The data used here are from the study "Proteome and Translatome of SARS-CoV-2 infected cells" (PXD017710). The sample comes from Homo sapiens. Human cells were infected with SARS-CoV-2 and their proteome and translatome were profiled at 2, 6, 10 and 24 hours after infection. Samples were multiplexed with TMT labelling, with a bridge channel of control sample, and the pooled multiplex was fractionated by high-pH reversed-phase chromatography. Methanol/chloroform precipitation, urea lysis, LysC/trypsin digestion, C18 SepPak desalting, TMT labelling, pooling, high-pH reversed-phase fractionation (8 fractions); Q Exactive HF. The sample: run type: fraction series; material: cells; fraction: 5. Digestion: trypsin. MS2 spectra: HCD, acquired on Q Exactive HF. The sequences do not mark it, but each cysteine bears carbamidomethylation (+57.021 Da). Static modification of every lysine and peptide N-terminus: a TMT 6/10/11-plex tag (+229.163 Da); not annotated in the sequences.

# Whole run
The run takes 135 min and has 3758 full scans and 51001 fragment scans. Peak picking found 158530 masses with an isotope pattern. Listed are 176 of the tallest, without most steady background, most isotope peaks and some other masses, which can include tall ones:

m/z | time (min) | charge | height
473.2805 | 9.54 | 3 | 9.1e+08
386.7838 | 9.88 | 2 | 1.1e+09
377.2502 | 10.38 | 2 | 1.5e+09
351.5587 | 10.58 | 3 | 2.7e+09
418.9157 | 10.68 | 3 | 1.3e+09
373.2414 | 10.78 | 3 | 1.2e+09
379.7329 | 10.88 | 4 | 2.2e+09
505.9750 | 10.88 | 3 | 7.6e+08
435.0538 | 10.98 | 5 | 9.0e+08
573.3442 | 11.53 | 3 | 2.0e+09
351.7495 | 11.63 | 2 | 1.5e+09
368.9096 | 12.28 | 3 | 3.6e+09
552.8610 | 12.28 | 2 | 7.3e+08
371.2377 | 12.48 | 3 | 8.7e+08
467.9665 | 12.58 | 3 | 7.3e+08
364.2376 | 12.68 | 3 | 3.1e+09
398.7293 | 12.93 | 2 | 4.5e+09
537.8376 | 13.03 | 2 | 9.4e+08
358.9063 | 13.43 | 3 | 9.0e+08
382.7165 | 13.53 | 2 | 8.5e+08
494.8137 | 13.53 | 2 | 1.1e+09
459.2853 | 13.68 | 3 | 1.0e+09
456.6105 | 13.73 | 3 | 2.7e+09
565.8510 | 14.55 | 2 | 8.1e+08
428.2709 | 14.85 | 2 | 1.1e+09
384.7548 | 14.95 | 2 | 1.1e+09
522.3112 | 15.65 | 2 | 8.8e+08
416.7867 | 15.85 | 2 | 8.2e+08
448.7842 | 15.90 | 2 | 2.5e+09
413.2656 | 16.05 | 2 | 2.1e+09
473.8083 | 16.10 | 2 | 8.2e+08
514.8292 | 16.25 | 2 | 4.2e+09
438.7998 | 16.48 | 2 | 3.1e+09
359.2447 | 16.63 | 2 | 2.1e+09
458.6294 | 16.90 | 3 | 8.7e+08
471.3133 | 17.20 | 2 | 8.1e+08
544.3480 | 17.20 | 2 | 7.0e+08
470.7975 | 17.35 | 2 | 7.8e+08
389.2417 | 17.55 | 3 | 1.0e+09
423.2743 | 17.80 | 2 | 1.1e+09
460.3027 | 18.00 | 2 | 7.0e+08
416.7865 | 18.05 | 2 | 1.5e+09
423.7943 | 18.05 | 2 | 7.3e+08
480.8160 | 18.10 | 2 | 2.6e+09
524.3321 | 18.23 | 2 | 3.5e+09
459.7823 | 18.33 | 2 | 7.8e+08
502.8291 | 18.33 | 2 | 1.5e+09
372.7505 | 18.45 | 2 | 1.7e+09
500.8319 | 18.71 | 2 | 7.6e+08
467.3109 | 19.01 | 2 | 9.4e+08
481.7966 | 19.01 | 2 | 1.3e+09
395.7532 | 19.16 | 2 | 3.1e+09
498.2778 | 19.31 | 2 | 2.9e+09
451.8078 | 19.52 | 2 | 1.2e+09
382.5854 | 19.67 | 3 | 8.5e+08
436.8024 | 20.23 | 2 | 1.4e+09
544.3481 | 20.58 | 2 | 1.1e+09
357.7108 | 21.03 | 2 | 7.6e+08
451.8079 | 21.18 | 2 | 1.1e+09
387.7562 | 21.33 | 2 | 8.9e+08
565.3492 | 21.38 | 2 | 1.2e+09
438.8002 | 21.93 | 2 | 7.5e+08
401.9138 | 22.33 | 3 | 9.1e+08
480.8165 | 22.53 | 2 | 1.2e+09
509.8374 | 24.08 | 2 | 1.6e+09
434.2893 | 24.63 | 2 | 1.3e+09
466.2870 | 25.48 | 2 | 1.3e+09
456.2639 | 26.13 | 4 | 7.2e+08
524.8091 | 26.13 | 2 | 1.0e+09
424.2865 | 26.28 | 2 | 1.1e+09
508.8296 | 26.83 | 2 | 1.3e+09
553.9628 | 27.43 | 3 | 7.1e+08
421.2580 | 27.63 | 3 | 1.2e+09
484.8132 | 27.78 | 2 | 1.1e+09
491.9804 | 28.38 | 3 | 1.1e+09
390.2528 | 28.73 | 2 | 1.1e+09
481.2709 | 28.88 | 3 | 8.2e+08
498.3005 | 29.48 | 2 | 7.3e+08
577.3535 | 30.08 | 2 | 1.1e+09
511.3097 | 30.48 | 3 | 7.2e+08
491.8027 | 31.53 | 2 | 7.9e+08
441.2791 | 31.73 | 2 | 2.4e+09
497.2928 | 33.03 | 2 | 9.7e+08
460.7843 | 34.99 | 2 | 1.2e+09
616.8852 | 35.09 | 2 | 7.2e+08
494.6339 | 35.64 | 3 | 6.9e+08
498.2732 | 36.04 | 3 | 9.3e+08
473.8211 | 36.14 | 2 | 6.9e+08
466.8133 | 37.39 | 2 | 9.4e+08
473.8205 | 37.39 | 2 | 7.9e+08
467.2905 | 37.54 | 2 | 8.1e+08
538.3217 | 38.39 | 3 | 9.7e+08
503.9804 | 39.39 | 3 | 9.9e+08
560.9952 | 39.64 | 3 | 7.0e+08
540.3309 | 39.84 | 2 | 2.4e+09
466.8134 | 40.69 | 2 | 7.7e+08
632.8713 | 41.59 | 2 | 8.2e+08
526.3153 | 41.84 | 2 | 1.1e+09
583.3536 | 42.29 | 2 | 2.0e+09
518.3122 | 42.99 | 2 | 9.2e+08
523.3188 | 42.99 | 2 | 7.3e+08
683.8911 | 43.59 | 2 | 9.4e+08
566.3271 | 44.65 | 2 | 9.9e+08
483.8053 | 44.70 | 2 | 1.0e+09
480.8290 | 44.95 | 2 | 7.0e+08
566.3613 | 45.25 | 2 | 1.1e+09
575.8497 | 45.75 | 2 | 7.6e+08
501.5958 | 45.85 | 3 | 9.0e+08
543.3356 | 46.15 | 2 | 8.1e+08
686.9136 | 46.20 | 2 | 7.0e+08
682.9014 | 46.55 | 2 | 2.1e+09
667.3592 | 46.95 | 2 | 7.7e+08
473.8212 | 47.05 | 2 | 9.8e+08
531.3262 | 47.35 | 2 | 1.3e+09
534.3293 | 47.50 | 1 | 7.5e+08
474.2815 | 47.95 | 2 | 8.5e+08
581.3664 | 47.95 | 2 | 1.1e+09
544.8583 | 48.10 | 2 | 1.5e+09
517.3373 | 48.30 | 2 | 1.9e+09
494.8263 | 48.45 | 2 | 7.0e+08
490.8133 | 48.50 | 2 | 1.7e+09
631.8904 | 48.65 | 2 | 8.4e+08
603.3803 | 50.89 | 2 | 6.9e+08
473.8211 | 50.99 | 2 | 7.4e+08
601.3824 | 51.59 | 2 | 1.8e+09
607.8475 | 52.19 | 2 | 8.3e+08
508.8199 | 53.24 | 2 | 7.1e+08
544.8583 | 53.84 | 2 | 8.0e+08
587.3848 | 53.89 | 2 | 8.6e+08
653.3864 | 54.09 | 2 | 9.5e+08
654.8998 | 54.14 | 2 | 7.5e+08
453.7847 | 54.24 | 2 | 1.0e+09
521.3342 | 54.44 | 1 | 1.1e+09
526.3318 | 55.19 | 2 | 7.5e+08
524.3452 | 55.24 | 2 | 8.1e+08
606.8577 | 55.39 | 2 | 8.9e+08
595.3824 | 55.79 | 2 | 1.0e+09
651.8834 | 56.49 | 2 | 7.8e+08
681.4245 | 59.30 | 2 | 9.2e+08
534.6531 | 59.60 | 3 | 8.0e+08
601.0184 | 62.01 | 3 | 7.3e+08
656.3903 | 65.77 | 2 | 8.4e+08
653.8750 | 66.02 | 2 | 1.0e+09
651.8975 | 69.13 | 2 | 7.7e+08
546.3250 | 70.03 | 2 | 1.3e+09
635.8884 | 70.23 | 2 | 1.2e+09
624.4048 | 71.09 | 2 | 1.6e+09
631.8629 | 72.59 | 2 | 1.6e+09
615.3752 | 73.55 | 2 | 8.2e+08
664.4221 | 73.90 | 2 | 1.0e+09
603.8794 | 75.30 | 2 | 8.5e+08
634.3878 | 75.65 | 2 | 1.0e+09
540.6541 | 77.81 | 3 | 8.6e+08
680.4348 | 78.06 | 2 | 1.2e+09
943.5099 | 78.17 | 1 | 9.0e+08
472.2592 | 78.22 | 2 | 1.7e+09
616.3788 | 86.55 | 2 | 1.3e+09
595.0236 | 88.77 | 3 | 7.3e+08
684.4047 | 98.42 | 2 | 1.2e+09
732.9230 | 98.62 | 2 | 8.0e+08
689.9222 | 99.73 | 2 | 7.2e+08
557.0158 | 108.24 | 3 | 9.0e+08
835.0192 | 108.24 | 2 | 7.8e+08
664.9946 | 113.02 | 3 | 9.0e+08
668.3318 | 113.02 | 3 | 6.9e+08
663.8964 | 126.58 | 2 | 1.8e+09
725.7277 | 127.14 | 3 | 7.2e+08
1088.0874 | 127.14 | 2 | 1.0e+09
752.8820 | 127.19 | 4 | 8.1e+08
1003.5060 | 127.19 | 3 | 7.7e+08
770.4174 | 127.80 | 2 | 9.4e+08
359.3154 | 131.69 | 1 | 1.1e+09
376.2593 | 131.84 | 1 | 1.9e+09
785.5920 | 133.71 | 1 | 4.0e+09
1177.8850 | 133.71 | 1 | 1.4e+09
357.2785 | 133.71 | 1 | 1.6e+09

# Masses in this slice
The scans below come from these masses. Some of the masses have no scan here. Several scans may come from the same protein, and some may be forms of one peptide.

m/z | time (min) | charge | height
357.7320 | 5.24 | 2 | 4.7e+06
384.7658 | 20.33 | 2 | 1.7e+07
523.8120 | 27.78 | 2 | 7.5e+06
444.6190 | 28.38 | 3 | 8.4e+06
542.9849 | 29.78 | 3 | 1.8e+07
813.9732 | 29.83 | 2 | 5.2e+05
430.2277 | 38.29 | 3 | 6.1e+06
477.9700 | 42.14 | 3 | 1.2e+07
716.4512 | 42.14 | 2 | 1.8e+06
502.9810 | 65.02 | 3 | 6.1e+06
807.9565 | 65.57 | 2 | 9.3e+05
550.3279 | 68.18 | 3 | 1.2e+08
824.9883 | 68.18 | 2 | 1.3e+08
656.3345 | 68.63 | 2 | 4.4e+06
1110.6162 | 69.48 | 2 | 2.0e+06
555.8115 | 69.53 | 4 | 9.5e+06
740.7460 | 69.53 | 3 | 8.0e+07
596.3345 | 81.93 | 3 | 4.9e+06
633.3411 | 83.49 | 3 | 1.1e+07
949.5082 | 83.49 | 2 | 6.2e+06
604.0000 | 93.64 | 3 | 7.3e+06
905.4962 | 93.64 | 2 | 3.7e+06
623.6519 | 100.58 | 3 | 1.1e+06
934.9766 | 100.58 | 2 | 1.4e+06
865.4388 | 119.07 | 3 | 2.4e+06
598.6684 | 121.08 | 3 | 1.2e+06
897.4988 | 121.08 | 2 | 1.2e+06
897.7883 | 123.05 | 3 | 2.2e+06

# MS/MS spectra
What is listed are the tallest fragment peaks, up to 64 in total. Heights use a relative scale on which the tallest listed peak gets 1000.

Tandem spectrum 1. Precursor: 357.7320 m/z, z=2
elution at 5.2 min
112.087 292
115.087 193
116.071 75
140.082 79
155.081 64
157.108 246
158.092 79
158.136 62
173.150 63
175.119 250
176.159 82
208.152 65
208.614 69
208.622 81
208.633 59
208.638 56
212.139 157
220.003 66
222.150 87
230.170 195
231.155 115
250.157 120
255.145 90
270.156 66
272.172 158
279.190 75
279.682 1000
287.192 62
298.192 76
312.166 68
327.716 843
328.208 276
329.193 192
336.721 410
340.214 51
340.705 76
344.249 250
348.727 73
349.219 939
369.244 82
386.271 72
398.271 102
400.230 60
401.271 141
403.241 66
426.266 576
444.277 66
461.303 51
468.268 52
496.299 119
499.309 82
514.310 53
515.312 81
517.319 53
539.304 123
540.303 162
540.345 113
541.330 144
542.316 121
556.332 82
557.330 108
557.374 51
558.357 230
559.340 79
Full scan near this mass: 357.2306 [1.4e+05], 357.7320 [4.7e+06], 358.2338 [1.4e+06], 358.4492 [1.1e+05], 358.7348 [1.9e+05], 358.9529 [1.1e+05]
Candidate peptides: none found

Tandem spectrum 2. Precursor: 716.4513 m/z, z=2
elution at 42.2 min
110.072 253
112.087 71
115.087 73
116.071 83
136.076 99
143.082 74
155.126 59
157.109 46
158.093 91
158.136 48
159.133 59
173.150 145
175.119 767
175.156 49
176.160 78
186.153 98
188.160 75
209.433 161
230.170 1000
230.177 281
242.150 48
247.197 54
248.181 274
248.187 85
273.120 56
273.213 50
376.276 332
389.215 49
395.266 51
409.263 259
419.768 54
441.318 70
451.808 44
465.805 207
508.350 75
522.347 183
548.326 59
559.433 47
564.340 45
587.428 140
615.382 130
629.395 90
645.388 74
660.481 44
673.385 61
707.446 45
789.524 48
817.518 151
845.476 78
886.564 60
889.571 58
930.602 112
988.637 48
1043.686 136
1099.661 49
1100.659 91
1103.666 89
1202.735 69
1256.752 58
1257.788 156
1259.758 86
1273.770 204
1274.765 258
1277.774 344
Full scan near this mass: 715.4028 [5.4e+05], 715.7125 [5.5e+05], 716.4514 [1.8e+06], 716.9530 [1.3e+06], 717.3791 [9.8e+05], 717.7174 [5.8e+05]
Candidate peptides:
- KTELLVDR [high]
Fragment ions:
- y1, 175.119
- y3, 389.215
- y5, 615.382
- y7, 845.476
- b1, 587.428
- b3, 817.518
- b4, 930.602
- b4++, 465.805
- b5, 1043.686
- b5++, 522.347
- b7, 1257.788
- b7++, 629.395
- y1-H2O, 157.109
- y1-NH3, 158.093
- y2-NH3, 273.120
- a1, 559.433
- a2, 660.481
- a3, 789.524
- prec-H2O++, 707.446
- Imm-R-NH3, 112.087
- cleaved tag, 230.170

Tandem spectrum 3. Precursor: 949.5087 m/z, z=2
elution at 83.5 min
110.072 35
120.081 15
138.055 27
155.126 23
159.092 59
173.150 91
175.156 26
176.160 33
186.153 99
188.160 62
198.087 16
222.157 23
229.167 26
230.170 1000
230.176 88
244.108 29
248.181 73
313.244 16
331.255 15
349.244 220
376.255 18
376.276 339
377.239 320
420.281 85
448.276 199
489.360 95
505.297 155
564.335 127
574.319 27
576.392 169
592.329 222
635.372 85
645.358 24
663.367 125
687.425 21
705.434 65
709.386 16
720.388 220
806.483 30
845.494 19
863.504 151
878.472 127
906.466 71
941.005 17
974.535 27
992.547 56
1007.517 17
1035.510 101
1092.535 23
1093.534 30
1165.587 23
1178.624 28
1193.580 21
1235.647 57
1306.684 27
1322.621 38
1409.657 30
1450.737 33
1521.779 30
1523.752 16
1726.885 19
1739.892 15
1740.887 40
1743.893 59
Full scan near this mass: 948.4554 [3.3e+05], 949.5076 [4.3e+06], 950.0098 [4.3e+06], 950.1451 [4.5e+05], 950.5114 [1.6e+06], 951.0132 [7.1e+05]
Candidate peptides:
- FAGSAGWEGTESLK [very high]
Fragment ions:
- y1, 376.276
- y2, 489.360
- y3, 576.392
- y4, 705.434
- y5, 806.483
- y6, 863.504
- y7, 992.547
- y8, 1178.624
- y9, 1235.647
- y10, 1306.684
- y12, 1450.737
- y13, 1521.779
- b1, 377.239
- b2, 448.276
- b3, 505.297
- b4, 592.329
- b5, 663.367
- b6, 720.388
- b7, 906.466
- b8, 1035.510
- b9, 1092.535
- b10, 1193.580
- b11, 1322.621
- b12, 1409.657
- y4-H2O, 687.425
- y6-H2O, 845.494
- y7-H2O, 974.535
- b4-H2O, 574.319
- b5-H2O, 645.358
- a1, 349.244
- a2, 420.281
- a4, 564.335
- a5, 635.372
- a7, 878.472
- a8, 1007.517
- a10, 1165.587
- int. GW, 244.108
- Imm-F, 120.081
- Imm-W, 159.092
- cleaved tag, 230.170
- b9 iso1, 1093.534

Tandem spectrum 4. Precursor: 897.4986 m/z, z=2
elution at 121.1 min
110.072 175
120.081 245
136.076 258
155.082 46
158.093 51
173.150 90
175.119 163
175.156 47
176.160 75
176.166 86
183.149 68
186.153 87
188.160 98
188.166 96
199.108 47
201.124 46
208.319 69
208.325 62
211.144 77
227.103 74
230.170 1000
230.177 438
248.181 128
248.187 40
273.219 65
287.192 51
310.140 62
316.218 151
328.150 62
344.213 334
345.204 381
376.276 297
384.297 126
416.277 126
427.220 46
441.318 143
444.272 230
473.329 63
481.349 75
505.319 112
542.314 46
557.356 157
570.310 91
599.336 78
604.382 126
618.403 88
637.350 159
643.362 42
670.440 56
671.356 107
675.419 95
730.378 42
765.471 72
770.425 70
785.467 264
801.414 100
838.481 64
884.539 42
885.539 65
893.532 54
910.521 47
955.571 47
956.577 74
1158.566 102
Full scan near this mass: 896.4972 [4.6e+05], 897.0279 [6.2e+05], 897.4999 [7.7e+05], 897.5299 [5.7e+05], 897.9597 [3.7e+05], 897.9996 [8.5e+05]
Candidate peptides:
- NPETVMQFLEK [very high]
Fragment ions:
- y1, 376.276
- y2, 505.319
- y3, 618.403
- y4, 765.471
- y5, 893.532
- b1, 344.213
- b3, 570.310
- b4, 671.356
- b5, 770.425
- a1, 316.218
- a3, 542.314
- a4, 643.362
- int. PET-H2O, 310.140
- int. PET, 328.150
- int. PETV, 427.220
- Imm-F, 120.081
- cleaved tag, 230.170

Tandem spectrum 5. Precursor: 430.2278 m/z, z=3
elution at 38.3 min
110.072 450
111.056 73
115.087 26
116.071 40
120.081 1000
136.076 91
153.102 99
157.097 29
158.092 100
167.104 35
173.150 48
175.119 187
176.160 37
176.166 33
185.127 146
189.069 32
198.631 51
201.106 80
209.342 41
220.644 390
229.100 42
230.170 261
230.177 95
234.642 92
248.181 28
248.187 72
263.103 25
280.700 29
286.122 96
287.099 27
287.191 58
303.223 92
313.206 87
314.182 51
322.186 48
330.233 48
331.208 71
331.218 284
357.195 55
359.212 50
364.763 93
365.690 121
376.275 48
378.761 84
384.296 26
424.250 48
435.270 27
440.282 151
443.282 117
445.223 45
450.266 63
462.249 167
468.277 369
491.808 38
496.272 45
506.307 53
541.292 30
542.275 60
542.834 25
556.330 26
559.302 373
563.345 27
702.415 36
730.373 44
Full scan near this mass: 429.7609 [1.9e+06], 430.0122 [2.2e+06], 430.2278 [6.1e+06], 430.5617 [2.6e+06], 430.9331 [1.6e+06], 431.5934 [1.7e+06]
Candidate peptides:
- THFDPMGVR [very high]
Fragment ions:
- y1, 175.119
- y3, 331.208
- y4, 462.249
- y5, 559.302
- b1, 331.218
- b2, 468.277
- b2++, 234.642
- b4, 730.373
- b4++, 365.690
- y1-NH3, 158.092
- y3-NH3, 314.182
- y4-NH3, 445.223
- y5-NH3, 542.275
- b2-H2O, 450.266
- a1, 303.223
- a2, 440.282
- int. GV, 157.097
- int. MG, 189.069
- int. PM-CO, 201.106
- int. PM, 229.100
- int. FD, 263.103
- int. PMG, 286.122
- Imm-H, 110.072
- Imm-F, 120.081
- cleaved tag, 230.170

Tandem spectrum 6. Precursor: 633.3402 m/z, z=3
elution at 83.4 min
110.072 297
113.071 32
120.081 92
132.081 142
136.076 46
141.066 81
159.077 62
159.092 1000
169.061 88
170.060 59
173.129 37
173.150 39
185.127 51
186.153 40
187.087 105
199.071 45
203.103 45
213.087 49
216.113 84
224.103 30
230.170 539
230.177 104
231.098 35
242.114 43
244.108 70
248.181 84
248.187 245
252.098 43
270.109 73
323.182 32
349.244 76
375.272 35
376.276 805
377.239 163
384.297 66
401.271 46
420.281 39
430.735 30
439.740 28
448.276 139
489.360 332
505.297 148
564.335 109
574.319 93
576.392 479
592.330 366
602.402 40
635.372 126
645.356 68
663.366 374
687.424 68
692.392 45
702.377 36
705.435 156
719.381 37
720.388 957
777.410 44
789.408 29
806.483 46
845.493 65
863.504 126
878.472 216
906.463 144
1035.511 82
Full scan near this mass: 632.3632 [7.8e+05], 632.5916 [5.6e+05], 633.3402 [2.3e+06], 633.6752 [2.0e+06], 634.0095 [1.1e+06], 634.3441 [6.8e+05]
The same neutral mass as scan 3, at another charge and at about the same time. Shared peaks include scan 3's b7, b8, y1, y2, y3, y4, y5 and y6.
Candidate peptides:
- FAGSAGWEGTESLK [very high]
Fragment ions:
- y1, 376.276
- y2, 489.360
- y3, 576.392
- y4, 705.435
- y5, 806.483
- y6, 863.504
- b1, 377.239
- b2, 448.276
- b3, 505.297
- b4, 592.330
- b5, 663.366
- b6, 720.388
- b7, 906.463
- b8, 1035.511
- y4-H2O, 687.424
- y6-H2O, 845.493
- b4-H2O, 574.319
- b5-H2O, 645.356
- b6-H2O, 702.377
- a1, 349.244
- a2, 420.281
- a4, 564.335
- a5, 635.372
- a6, 692.392
- a7, 878.472
- int. SA-H2O, 141.066
- int. SA, 159.077
- int. TE-CO, 203.103
- int. TE-H2O, 213.087
- int. GW-CO, 216.113
- int. TE, 231.098
- int. GW, 244.108
- Imm-F, 120.081
- Imm-W, 159.092
- cleaved tag, 230.170

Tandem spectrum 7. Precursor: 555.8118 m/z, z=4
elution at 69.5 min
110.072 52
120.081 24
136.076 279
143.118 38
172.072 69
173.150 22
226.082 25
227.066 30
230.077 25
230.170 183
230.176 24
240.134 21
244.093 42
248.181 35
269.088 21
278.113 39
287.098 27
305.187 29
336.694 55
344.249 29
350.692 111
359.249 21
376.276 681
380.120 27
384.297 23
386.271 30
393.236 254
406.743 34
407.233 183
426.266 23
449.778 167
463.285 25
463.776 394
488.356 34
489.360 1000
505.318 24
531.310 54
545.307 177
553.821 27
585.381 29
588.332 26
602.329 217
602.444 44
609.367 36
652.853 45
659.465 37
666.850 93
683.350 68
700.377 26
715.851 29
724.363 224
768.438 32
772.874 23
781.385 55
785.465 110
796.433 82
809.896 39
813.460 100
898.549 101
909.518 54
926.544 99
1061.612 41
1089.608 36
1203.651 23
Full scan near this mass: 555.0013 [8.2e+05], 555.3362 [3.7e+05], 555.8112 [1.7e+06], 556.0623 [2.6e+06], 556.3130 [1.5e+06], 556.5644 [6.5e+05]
Candidate peptides:
- RGPCIIYNEDNGIIK [very high]
Fragment ions:
- y1, 376.276
- y2, 489.360
- y3, 602.444
- y4, 659.465
- b1, 386.271
- b4, 700.377
- b4++, 350.692
- b5, 813.460
- b5++, 407.233
- b6, 926.544
- b6++, 463.776
- b7, 1089.608
- b7++, 545.307
- b8, 1203.651
- b8++, 602.329
- b9++, 666.850
- b10++, 724.363
- b11++, 781.385
- b12++, 809.896
- y1-NH3, 359.249
- b2-NH3, 426.266
- b4-NH3, 683.350
- b5-NH3, 796.433
- b6-NH3, 909.518
- b10-NH3++, 715.851
- b11-NH3++, 772.874
- a5, 785.465
- a6, 898.549
- a7, 1061.612
- int. NG, 172.072
- int. NE-H2O, 226.082
- int. DN, 230.077
- int. NE, 244.093
- int. YN, 278.113
- int. DNG, 287.098
- Imm-Y, 136.076
- cleaved tag, 230.170

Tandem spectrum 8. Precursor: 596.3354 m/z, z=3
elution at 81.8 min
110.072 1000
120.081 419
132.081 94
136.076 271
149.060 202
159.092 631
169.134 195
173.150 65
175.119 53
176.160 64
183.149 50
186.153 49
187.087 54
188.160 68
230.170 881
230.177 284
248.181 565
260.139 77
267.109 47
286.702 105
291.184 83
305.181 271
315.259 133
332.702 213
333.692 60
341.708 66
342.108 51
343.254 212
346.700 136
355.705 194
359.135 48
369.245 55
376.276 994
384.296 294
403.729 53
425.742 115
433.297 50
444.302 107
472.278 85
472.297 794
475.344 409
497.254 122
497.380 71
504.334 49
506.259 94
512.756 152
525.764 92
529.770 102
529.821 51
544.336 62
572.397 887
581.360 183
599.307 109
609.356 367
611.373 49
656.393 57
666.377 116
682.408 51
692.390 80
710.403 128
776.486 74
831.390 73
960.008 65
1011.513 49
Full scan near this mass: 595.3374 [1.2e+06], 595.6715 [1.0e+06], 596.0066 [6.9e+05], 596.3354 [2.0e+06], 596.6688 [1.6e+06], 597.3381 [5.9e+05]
Candidate peptides:
- IEHTWDGFPVK [very high]
Fragment ions:
- y1, 376.276
- y2, 475.344
- y3, 572.397
- y3++, 286.702
- y5, 776.486
- b1, 343.254
- b2, 472.297
- b3, 609.356
- b3++, 305.181
- b4, 710.403
- b4++, 355.705
- b6, 1011.513
- b6++, 506.259
- b4-H2O, 692.390
- b4-H2O++, 346.700
- b6-H2O++, 497.254
- b7-H2O++, 525.764
- a1, 315.259
- a2, 444.302
- a3, 581.360
- a4, 682.408
- int. EH, 267.109
- int. WDG, 359.135
- Imm-H, 110.072
- Imm-F, 120.081
- Imm-W, 159.092
- cleaved tag, 230.170

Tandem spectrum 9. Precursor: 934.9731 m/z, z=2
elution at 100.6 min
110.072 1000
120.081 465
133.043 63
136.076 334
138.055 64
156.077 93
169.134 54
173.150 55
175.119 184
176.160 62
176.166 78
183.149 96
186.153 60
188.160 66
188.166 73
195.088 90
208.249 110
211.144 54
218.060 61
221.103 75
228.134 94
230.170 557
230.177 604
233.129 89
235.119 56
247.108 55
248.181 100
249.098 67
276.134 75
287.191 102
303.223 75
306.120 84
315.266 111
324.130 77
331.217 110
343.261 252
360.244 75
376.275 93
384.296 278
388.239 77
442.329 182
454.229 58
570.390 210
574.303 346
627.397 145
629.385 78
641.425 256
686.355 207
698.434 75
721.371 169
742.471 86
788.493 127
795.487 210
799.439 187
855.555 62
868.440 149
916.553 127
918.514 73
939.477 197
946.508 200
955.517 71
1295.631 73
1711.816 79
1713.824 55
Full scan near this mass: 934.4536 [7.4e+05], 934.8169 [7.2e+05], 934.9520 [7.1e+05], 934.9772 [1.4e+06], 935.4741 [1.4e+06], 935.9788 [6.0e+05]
Candidate peptides:
- GTADFFAVQYYTTR [very high]
Fragment ions:
- y1, 175.119
- y10, 1295.631
- b1, 287.191
- b2, 388.239
- b4, 574.303
- b5, 721.371
- b6, 868.440
- b7, 939.477
- a2, 360.244
- Imm-F, 120.081
- Imm-Y, 136.076
- cleaved tag, 230.170

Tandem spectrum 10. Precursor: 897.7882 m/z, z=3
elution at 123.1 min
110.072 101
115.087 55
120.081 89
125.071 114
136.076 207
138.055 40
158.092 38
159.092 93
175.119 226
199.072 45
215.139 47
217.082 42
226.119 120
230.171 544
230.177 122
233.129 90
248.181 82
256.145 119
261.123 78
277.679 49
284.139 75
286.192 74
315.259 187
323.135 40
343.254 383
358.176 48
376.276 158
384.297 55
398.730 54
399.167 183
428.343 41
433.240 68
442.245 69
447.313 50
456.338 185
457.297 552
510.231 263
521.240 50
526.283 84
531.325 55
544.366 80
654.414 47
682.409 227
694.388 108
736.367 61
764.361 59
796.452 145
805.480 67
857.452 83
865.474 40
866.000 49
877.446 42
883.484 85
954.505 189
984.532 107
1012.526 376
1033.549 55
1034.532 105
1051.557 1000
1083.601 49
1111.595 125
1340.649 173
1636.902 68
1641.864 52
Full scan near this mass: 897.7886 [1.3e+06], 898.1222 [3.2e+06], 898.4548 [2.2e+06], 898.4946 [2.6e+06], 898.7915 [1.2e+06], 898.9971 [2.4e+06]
Candidate peptides:
- LNPQNSEVMPWDPPYYSGVIR [very high]
Fragment ions:
- y1, 175.119
- y5, 531.325
- y6, 694.388
- y7, 857.452
- y8, 954.505
- y9, 1051.557
- y9++, 526.283
- b1, 343.254
- b2, 457.297
- b4, 682.409
- b5, 796.452
- b6, 883.484
- b7, 1012.526
- b8, 1111.595
- y1-NH3, 158.092
- y9-H2O, 1033.549
- y9-NH3, 1034.532
- b6-H2O, 865.474
- a1, 315.259
- a4, 654.414
- a7, 984.532
- a8, 1083.601
- int. SE-H2O, 199.072
- int. SE, 217.082
- int. PQ, 226.119
- int. PY-CO, 233.129
- int. PW-CO, 256.145
- int. PY, 261.123
- int. PW, 284.139
- int. PPY, 358.176
- int. PWD, 399.167
- int. PPYY, 521.240
- Imm-Y, 136.076
- Imm-W, 159.092
- cleaved tag, 230.171

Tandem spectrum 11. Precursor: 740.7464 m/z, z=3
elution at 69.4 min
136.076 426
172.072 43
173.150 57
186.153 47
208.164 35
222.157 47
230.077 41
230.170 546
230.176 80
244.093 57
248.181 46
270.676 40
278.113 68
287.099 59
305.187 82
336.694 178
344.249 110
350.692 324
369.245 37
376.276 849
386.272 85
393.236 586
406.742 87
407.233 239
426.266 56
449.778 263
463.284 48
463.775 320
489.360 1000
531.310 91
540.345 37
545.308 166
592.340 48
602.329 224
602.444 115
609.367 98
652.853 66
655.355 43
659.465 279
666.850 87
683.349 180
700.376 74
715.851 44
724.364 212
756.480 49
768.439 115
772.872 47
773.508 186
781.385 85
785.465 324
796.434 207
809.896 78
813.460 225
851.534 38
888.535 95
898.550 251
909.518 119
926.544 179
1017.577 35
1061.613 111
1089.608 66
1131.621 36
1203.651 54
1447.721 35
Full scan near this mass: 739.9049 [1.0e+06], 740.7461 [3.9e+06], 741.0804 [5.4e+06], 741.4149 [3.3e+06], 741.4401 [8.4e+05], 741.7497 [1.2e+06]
Same neutral mass as scan 7, in a different charge state and at about the same time. The peaks in common include that scan's b9++, b10++, b11++, b12++, y1, y2, y3 and y4.
Candidate peptides:
- RGPCIIYNEDNGIIK [very high]
Fragment ions:
- y1, 376.276
- y2, 489.360
- y3, 602.444
- y4, 659.465
- y5, 773.508
- y6, 888.535
- y7, 1017.577
- y8, 1131.621
- b1, 386.272
- b3, 540.345
- b3++, 270.676
- b4, 700.376
- b4++, 350.692
- b5, 813.460
- b5++, 407.233
- b6, 926.544
- b6++, 463.775
- b7, 1089.608
- b7++, 545.308
- b8, 1203.651
- b8++, 602.329
- b9++, 666.850
- b10, 1447.721
- b10++, 724.364
- b11++, 781.385
- b12++, 809.896
- y5-NH3, 756.480
- b2-NH3, 426.266
- b4-NH3, 683.349
- b5-NH3, 796.434
- b6-NH3, 909.518
- b10-NH3++, 715.851
- b11-NH3++, 772.872
- a5, 785.465
- a6, 898.550
- a7, 1061.613
- int. NG, 172.072
- int. DN, 230.077
- int. NE, 244.093
- int. YN, 278.113
- int. DNG, 287.099
- Imm-Y, 136.076
- cleaved tag, 230.170

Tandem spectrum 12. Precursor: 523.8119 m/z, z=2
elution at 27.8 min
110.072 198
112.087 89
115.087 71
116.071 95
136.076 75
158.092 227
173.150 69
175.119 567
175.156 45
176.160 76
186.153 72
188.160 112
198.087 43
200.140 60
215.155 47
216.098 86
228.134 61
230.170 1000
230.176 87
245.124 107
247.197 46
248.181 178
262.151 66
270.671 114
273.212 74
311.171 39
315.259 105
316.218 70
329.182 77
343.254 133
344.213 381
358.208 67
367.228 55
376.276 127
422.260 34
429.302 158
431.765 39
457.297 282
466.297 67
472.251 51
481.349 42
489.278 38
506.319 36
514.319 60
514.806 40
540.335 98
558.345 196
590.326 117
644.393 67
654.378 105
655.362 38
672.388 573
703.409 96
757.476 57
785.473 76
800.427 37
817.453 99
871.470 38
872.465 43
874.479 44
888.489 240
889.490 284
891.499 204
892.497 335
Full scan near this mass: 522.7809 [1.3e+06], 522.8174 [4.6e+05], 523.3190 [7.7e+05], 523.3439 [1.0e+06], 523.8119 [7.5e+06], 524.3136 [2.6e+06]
Candidate peptides:
- NITNLSR [very high]
Fragment ions:
- y1, 175.119
- y2, 262.151
- y4, 489.278
- y5, 590.326
- y6, 703.409
- b1, 344.213
- b2, 457.297
- b3, 558.345
- b4, 672.388
- b5, 785.473
- y1-NH3, 158.092
- y2-NH3, 245.124
- y3-NH3, 358.208
- y4-NH3, 472.251
- b3-H2O, 540.335
- b4-H2O, 654.378
- b4-NH3, 655.362
- a1, 316.218
- a2, 429.302
- a4, 644.393
- a5, 757.476
- prec-H2O++, 514.806
- int. TN-H2O, 198.087
- int. NL-CO, 200.140
- int. TN, 216.098
- int. NL, 228.134
- int. ITN-H2O, 311.171
- int. ITN, 329.182
- Imm-R-NH3, 112.087
- cleaved tag, 230.170

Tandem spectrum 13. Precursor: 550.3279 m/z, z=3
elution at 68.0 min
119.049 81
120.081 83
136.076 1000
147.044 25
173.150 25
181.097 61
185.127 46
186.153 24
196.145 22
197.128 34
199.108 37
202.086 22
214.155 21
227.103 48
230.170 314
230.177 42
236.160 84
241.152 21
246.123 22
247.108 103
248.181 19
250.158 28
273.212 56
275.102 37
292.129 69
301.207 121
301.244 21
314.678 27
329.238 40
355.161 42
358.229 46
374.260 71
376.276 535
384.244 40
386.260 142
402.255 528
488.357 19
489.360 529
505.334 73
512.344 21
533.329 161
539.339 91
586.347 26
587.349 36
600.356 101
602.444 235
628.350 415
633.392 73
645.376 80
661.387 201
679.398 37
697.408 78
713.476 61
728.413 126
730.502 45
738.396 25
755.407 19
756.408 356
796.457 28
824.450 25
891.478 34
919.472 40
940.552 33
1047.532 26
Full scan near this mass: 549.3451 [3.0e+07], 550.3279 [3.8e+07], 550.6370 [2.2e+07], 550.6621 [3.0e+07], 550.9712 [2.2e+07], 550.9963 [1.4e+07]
Candidate peptides:
- ATPEQYQILK [very high]
Fragment ions:
- y1, 376.276
- y2, 489.360
- y3, 602.444
- y4, 730.502
- b1, 301.207
- b2, 402.255
- b4, 628.350
- b5, 756.408
- b6, 919.472
- b7, 1047.532
- y4-NH3, 713.476
- b2-H2O, 384.244
- b5-H2O, 738.396
- a1, 273.212
- a2, 374.260
- a4, 600.356
- a5, 728.413
- a6, 891.478
- int. TP-H2O, 181.097
- int. TP, 199.108
- int. PE, 227.103
- int. QY, 292.129
- int. PEQ, 355.161
- Imm-Y, 136.076
- cleaved tag, 230.170

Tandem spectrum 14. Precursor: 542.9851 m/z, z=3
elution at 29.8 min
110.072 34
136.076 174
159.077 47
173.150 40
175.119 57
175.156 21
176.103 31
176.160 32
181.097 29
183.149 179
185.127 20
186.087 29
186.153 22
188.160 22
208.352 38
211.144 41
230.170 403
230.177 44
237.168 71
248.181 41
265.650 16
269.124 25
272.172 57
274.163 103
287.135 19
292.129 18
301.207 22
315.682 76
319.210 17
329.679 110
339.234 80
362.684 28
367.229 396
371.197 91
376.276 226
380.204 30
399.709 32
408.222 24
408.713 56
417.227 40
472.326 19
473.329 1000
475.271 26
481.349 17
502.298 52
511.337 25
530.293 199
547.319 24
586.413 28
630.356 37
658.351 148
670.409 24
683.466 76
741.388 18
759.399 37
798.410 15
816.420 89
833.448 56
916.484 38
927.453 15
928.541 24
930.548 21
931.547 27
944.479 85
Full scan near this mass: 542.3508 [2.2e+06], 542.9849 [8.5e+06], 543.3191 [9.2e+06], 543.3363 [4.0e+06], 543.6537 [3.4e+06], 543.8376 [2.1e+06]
Candidate peptides:
- HYQTGQPLPK [very high]
Fragment ions:
- y1, 376.276
- y2, 473.329
- y2++, 237.168
- y3, 586.413
- y4, 683.466
- b1, 367.229
- b2, 530.293
- b2++, 265.650
- b3, 658.351
- b3++, 329.679
- b4, 759.399
- b4++, 380.204
- b5, 816.420
- b5++, 408.713
- b6, 944.479
- b4-H2O, 741.388
- b4-H2O++, 371.197
- b5-H2O, 798.410
- b5-H2O++, 399.709
- b6-NH3, 927.453
- a1, 339.234
- a2, 502.298
- a3, 630.356
- a6, 916.484
- int. TG, 159.077
- int. PL-CO, 183.149
- int. GQ, 186.087
- int. PL, 211.144
- int. QTG-H2O, 269.124
- int. QTG, 287.135
- int. YQ, 292.129
- Imm-H, 110.072
- Imm-Y, 136.076
- cleaved tag, 230.170

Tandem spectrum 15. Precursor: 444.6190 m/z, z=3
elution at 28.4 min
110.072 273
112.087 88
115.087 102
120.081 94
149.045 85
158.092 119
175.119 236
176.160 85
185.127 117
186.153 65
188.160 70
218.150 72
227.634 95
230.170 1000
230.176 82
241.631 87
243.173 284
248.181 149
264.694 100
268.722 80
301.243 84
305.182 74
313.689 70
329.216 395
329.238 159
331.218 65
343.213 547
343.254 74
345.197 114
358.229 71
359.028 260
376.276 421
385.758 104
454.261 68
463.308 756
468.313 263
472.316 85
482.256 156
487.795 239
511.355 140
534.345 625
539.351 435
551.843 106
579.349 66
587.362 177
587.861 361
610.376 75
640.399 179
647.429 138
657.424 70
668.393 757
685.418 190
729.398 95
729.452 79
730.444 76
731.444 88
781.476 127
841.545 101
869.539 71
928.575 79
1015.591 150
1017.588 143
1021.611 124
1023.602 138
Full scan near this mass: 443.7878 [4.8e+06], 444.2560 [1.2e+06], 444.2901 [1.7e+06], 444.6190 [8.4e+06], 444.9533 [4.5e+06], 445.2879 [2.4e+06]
Candidate peptides:
- VRAEIASK [very high]
Fragment ions:
- y1, 376.276
- y2, 463.308
- y3, 534.345
- y4, 647.429
- b1, 329.238
- b2++, 243.173
- b4, 685.418
- b4++, 343.213
- b6, 869.539
- b2-NH3, 468.313
- b3-NH3, 539.351
- b4-NH3, 668.393
- b5-NH3, 781.476
- a1, 301.243
- a4, 657.424
- a6, 841.545
- int. IA, 185.127
- Imm-R-NH3, 112.087
- cleaved tag, 230.170

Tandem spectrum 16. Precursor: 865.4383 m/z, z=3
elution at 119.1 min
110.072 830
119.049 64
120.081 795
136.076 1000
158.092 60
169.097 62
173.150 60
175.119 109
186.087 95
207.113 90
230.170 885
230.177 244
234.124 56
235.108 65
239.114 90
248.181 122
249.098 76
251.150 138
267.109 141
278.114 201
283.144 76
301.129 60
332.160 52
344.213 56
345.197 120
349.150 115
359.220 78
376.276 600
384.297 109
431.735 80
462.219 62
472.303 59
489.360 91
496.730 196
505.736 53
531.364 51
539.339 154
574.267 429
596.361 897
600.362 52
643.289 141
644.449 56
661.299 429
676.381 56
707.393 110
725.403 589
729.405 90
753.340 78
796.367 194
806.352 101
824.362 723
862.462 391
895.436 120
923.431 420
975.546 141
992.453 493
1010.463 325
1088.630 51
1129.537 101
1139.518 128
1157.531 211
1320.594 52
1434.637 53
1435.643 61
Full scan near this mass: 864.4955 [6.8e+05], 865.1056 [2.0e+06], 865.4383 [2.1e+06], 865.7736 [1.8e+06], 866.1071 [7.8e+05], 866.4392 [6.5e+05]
Candidate peptides:
- DNDSYVSFYNALLHEGYK as its M+1 isotope [very high]
Fragment ions:
- y1, 376.276
- y2, 539.339
- y3, 596.361
- y4, 725.403
- y5, 862.462
- y5++, 431.735
- y6, 975.546
- y7, 1088.630
- b1, 345.197
- b3, 574.267
- b4, 661.299
- b5, 824.362
- b6, 923.431
- b7, 1010.463
- b8, 1157.531
- b9, 1320.594
- b10, 1434.637
- y4-H2O, 707.393
- b4-H2O, 643.289
- b5-H2O, 806.352
- b7-H2O, 992.453
- b8-H2O, 1139.518
- a5, 796.367
- a6, 895.436
- a8, 1129.537
- int. NA-CO, 158.092
- int. NA, 186.087
- int. SF-CO, 207.113
- int. SF, 235.108
- int. HE-CO, 239.114
- int. HE-H2O, 249.098
- int. LH, 251.150
- int. HE, 267.109
- int. YN, 278.114
- int. YNA, 349.150
- Imm-H, 110.072
- Imm-F, 120.081
- Imm-Y, 136.076
- cleaved tag, 230.170
- b10 iso1, 1435.643

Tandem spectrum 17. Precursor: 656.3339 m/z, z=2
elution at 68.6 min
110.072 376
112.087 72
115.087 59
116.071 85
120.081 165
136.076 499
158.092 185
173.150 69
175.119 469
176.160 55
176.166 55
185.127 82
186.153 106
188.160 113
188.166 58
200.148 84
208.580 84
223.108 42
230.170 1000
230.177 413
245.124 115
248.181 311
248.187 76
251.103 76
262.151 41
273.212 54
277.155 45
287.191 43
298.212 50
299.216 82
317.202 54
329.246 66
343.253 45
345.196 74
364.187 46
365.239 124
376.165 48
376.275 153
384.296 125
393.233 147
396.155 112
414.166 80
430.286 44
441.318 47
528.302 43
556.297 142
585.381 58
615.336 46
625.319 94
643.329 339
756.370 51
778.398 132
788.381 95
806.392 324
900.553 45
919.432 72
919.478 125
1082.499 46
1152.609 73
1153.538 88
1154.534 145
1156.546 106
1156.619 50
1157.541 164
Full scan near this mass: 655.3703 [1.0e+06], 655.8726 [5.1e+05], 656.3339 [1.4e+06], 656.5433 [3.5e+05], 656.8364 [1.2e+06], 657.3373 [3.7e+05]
Candidate peptides:
- YYSYLMSR [very high]
Fragment ions:
- y1, 175.119
- y2, 262.151
- y6, 756.370
- y7, 919.432
- b1, 393.233
- b2, 556.297
- b3, 643.329
- b4, 806.392
- b5, 919.478
- y1-NH3, 158.092
- y2-NH3, 245.124
- y3-NH3, 376.165
- b3-H2O, 625.319
- b4-H2O, 788.381
- a1, 365.239
- a2, 528.302
- a3, 615.336
- a4, 778.398
- int. SYL, 364.187
- int. YSY-H2O, 396.155
- int. YSY, 414.166
- Imm-R-NH3, 112.087
- Imm-Y, 136.076
- cleaved tag, 230.170

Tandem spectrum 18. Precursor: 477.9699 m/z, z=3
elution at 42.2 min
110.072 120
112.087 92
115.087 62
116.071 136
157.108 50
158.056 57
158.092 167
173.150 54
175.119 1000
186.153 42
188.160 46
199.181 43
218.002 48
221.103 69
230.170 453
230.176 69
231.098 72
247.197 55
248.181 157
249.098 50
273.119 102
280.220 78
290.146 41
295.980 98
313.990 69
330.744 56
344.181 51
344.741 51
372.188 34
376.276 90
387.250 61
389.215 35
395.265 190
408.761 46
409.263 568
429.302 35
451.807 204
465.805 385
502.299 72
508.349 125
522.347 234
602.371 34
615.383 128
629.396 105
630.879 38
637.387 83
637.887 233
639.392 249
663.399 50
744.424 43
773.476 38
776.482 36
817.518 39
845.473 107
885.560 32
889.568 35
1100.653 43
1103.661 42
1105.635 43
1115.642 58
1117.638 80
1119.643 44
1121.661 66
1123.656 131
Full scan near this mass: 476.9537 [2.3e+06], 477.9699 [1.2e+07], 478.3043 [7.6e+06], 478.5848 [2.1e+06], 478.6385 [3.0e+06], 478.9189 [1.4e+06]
Same neutral mass as scan 2, in a different charge state and at about the same time. Recurring here: scan 2's b3, b4++, b5++, b7++, y1, y3, y5 and y7.
Candidate peptides:
- KTELLVDR [very high]
Fragment ions:
- y1, 175.119
- y2, 290.146
- y3, 389.215
- y4, 502.299
- y5, 615.383
- y6, 744.424
- y7, 845.473
- b2++, 344.741
- b3, 817.518
- b3++, 409.263
- b4++, 465.805
- b5++, 522.347
- b7++, 629.396
- y1-H2O, 157.108
- y1-NH3, 158.092
- y2-NH3, 273.119
- y3-NH3, 372.188
- int. TE, 231.098
- int. TEL, 344.181
- Imm-R-NH3, 112.087
- cleaved tag, 230.170

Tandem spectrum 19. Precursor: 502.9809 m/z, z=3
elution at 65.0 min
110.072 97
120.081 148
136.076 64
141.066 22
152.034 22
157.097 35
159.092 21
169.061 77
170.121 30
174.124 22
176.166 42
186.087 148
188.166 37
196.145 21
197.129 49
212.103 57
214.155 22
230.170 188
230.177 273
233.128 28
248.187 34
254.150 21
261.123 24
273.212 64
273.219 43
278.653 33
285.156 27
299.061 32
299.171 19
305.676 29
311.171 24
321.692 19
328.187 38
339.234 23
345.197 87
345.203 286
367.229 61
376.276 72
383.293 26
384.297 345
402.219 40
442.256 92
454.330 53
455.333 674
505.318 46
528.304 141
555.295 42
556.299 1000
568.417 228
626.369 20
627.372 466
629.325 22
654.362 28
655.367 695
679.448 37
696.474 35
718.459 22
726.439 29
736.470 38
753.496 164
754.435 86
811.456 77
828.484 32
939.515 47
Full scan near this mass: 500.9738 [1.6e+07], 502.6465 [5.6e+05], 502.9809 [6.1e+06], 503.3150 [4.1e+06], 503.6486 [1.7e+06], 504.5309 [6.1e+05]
Candidate peptides: no confident match

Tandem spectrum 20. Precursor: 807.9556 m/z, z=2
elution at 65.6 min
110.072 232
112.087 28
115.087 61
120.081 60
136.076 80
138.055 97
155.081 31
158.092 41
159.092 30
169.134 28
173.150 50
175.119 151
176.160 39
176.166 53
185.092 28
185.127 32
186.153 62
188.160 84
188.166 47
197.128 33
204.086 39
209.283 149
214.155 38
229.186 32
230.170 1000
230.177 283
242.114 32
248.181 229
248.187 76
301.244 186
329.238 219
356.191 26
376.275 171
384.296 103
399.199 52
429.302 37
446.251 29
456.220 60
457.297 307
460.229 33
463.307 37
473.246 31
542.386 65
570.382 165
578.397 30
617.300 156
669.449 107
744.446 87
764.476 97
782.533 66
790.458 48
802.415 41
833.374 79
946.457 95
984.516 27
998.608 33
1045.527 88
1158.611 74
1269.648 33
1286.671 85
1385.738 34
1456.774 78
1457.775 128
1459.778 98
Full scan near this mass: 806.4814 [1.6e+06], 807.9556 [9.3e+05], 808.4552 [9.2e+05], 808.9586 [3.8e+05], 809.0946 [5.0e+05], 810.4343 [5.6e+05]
Candidate peptides:
- VQIVLSEGSGPSGR [very high]
Fragment ions:
- y1, 175.119
- y5, 473.246
- y7, 617.300
- y9, 833.374
- y10, 946.457
- y11, 1045.527
- y12, 1158.611
- y13, 1286.671
- b1, 329.238
- b2, 457.297
- b3, 570.382
- b4, 669.449
- b5, 782.533
- b7, 998.608
- y1-NH3, 158.092
- y4-NH3, 399.199
- y5-NH3, 456.220
- y13-NH3, 1269.648
- a1, 301.244
- a2, 429.302
- a3, 542.386
- int. SGP, 242.114
- Imm-R-NH3, 112.087
- cleaved tag, 230.170

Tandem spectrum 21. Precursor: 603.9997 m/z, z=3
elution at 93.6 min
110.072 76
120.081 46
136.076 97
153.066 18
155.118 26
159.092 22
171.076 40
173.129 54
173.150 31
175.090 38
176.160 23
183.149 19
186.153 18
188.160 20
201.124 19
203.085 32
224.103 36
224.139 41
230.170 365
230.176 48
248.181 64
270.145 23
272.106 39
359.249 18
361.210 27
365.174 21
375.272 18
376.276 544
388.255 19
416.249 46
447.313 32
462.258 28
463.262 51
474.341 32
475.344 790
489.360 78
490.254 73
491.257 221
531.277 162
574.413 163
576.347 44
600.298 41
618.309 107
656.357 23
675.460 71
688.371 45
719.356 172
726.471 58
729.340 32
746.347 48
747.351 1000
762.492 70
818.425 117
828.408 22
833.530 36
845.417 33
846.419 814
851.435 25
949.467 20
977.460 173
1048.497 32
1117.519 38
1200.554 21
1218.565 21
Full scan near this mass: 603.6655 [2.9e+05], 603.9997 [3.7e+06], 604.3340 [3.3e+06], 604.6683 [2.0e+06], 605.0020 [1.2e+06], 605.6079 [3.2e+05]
Candidate peptides:
- WDSEVMASTVVK [very high]
Fragment ions:
- y1, 376.276
- y2, 475.344
- y3, 574.413
- y4, 675.460
- y5, 762.492
- y6, 833.530
- b1, 416.249
- b2, 531.277
- b3, 618.309
- b4, 747.351
- b5, 846.419
- b6, 977.460
- b7, 1048.497
- y1-NH3, 359.249
- b3-H2O, 600.298
- b4-H2O, 729.340
- b5-H2O, 828.408
- b8-H2O, 1117.519
- b9-H2O, 1218.565
- a1, 388.255
- a4, 719.356
- a5, 818.425
- a6, 949.467
- int. TV-CO, 173.129
- int. MA-CO, 175.090
- int. TV, 201.124
- int. MA, 203.085
- Imm-W, 159.092
- cleaved tag, 230.170

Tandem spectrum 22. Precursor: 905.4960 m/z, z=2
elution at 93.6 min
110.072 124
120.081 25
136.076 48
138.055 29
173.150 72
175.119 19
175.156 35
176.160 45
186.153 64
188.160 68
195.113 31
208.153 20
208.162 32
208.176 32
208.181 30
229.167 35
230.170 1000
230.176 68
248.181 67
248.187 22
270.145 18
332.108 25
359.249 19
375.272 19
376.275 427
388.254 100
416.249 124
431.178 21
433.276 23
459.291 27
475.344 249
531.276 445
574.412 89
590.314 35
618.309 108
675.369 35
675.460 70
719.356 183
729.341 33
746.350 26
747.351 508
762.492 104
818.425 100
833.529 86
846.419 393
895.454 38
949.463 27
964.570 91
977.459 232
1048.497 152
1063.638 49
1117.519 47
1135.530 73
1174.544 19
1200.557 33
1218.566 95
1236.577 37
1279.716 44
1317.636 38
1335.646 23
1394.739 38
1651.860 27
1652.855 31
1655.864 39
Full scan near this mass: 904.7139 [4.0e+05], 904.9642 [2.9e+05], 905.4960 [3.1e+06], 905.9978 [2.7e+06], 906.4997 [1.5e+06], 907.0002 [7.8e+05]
Same neutral mass as scan 21, in a different charge state and at about the same time. Shared peaks include that scan's b6, b7, y1, y2, y3, y4, y5 and y6.
Candidate peptides:
- WDSEVMASTVVK [very high]
Fragment ions:
- y1, 376.275
- y2, 475.344
- y3, 574.412
- y4, 675.460
- y5, 762.492
- y6, 833.529
- y7, 964.570
- y8, 1063.638
- y10, 1279.716
- y11, 1394.739
- b1, 416.249
- b2, 531.276
- b3, 618.309
- b4, 747.351
- b5, 846.419
- b6, 977.459
- b7, 1048.497
- b8, 1135.530
- b9, 1236.577
- b10, 1335.646
- y1-NH3, 359.249
- b4-H2O, 729.341
- b8-H2O, 1117.519
- b9-H2O, 1218.566
- b10-H2O, 1317.636
- a1, 388.254
- a3, 590.314
- a4, 719.356
- a5, 818.425
- a6, 949.463
- int. DSE, 332.108
- int. DSEV, 431.178
- cleaved tag, 230.170

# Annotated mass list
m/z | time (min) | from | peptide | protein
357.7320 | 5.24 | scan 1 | not assigned | -
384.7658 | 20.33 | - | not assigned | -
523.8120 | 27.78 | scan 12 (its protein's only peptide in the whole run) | NITNLSR | APAF1 (rests on one peptide)
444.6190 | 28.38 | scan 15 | VRAEIASK | IK
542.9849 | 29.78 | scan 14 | HYQTGQPLPK | MIPEP
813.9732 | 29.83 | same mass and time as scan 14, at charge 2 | HYQTGQPLPK | MIPEP
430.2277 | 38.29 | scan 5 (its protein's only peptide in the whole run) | THFDPMGVR | TRMT1L (rests on one peptide)
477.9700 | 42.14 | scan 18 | KTELLVDR | MIPEP (or a close relative)
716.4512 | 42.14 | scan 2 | KTELLVDR | MIPEP (or a close relative)
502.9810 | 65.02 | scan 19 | not assigned | -
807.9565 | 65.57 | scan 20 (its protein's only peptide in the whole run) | VQIVLSEGSGPSGR | SUSD6 (rests on one peptide)
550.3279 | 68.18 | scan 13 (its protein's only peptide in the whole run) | ATPEQYQILK | FDPS (rests on one peptide)
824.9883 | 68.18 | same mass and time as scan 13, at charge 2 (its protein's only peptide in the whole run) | ATPEQYQILK | FDPS (rests on one peptide)
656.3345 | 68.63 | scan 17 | YYSYLMSR | MIPEP
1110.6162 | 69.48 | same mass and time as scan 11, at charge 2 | RGPCIIYNEDNGIIK | RPL4
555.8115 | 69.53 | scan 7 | RGPCIIYNEDNGIIK | RPL4
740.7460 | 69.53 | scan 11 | RGPCIIYNEDNGIIK | RPL4
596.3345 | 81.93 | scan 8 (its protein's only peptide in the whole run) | IEHTWDGFPVK | C4orf33 (rests on one peptide)
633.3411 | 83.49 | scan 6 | FAGSAGWEGTESLK | IK
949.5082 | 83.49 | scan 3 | FAGSAGWEGTESLK | IK
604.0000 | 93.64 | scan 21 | WDSEVMASTVVK | NAXE
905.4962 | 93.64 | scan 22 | WDSEVMASTVVK | NAXE
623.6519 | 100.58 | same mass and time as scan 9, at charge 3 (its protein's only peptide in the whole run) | GTADFFAVQYYTTR | GBA3 (rests on one peptide)
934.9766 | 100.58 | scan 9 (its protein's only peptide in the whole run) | GTADFFAVQYYTTR | GBA3 (rests on one peptide)
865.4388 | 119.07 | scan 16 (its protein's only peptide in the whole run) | DNDSYVSFYNALLHEGYK as its M+1 isotope | APAF1 (rests on one peptide)
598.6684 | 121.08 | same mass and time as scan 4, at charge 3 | NPETVMQFLEK | MIPEP
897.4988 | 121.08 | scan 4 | NPETVMQFLEK | MIPEP
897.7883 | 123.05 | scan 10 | LNPQNSEVMPWDPPYYSGVIR | MIPEP

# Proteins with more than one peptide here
- Scans 2, 4, 10, 14, 17 and 18: 5 peptides of Mitochondrial intermediate peptidase (MIPEP, Q99797). These scans cover residues 87-94, 313-323, 346-366, 546-555 and 632-639 of its 713 residues. 1 of the peptides could also come from a close relative.
- Scans 3, 6 and 15: 2 peptides of Protein Red (IK, Q13123). These scans cover residues 174-181 and 414-427 of its 557 residues.
- Scans 12 and 16: 2 peptides of Apoptotic protease-activating factor 1 (APAF1, O14727). These scans cover residues 64-81 and 602-608 of its 1248 residues.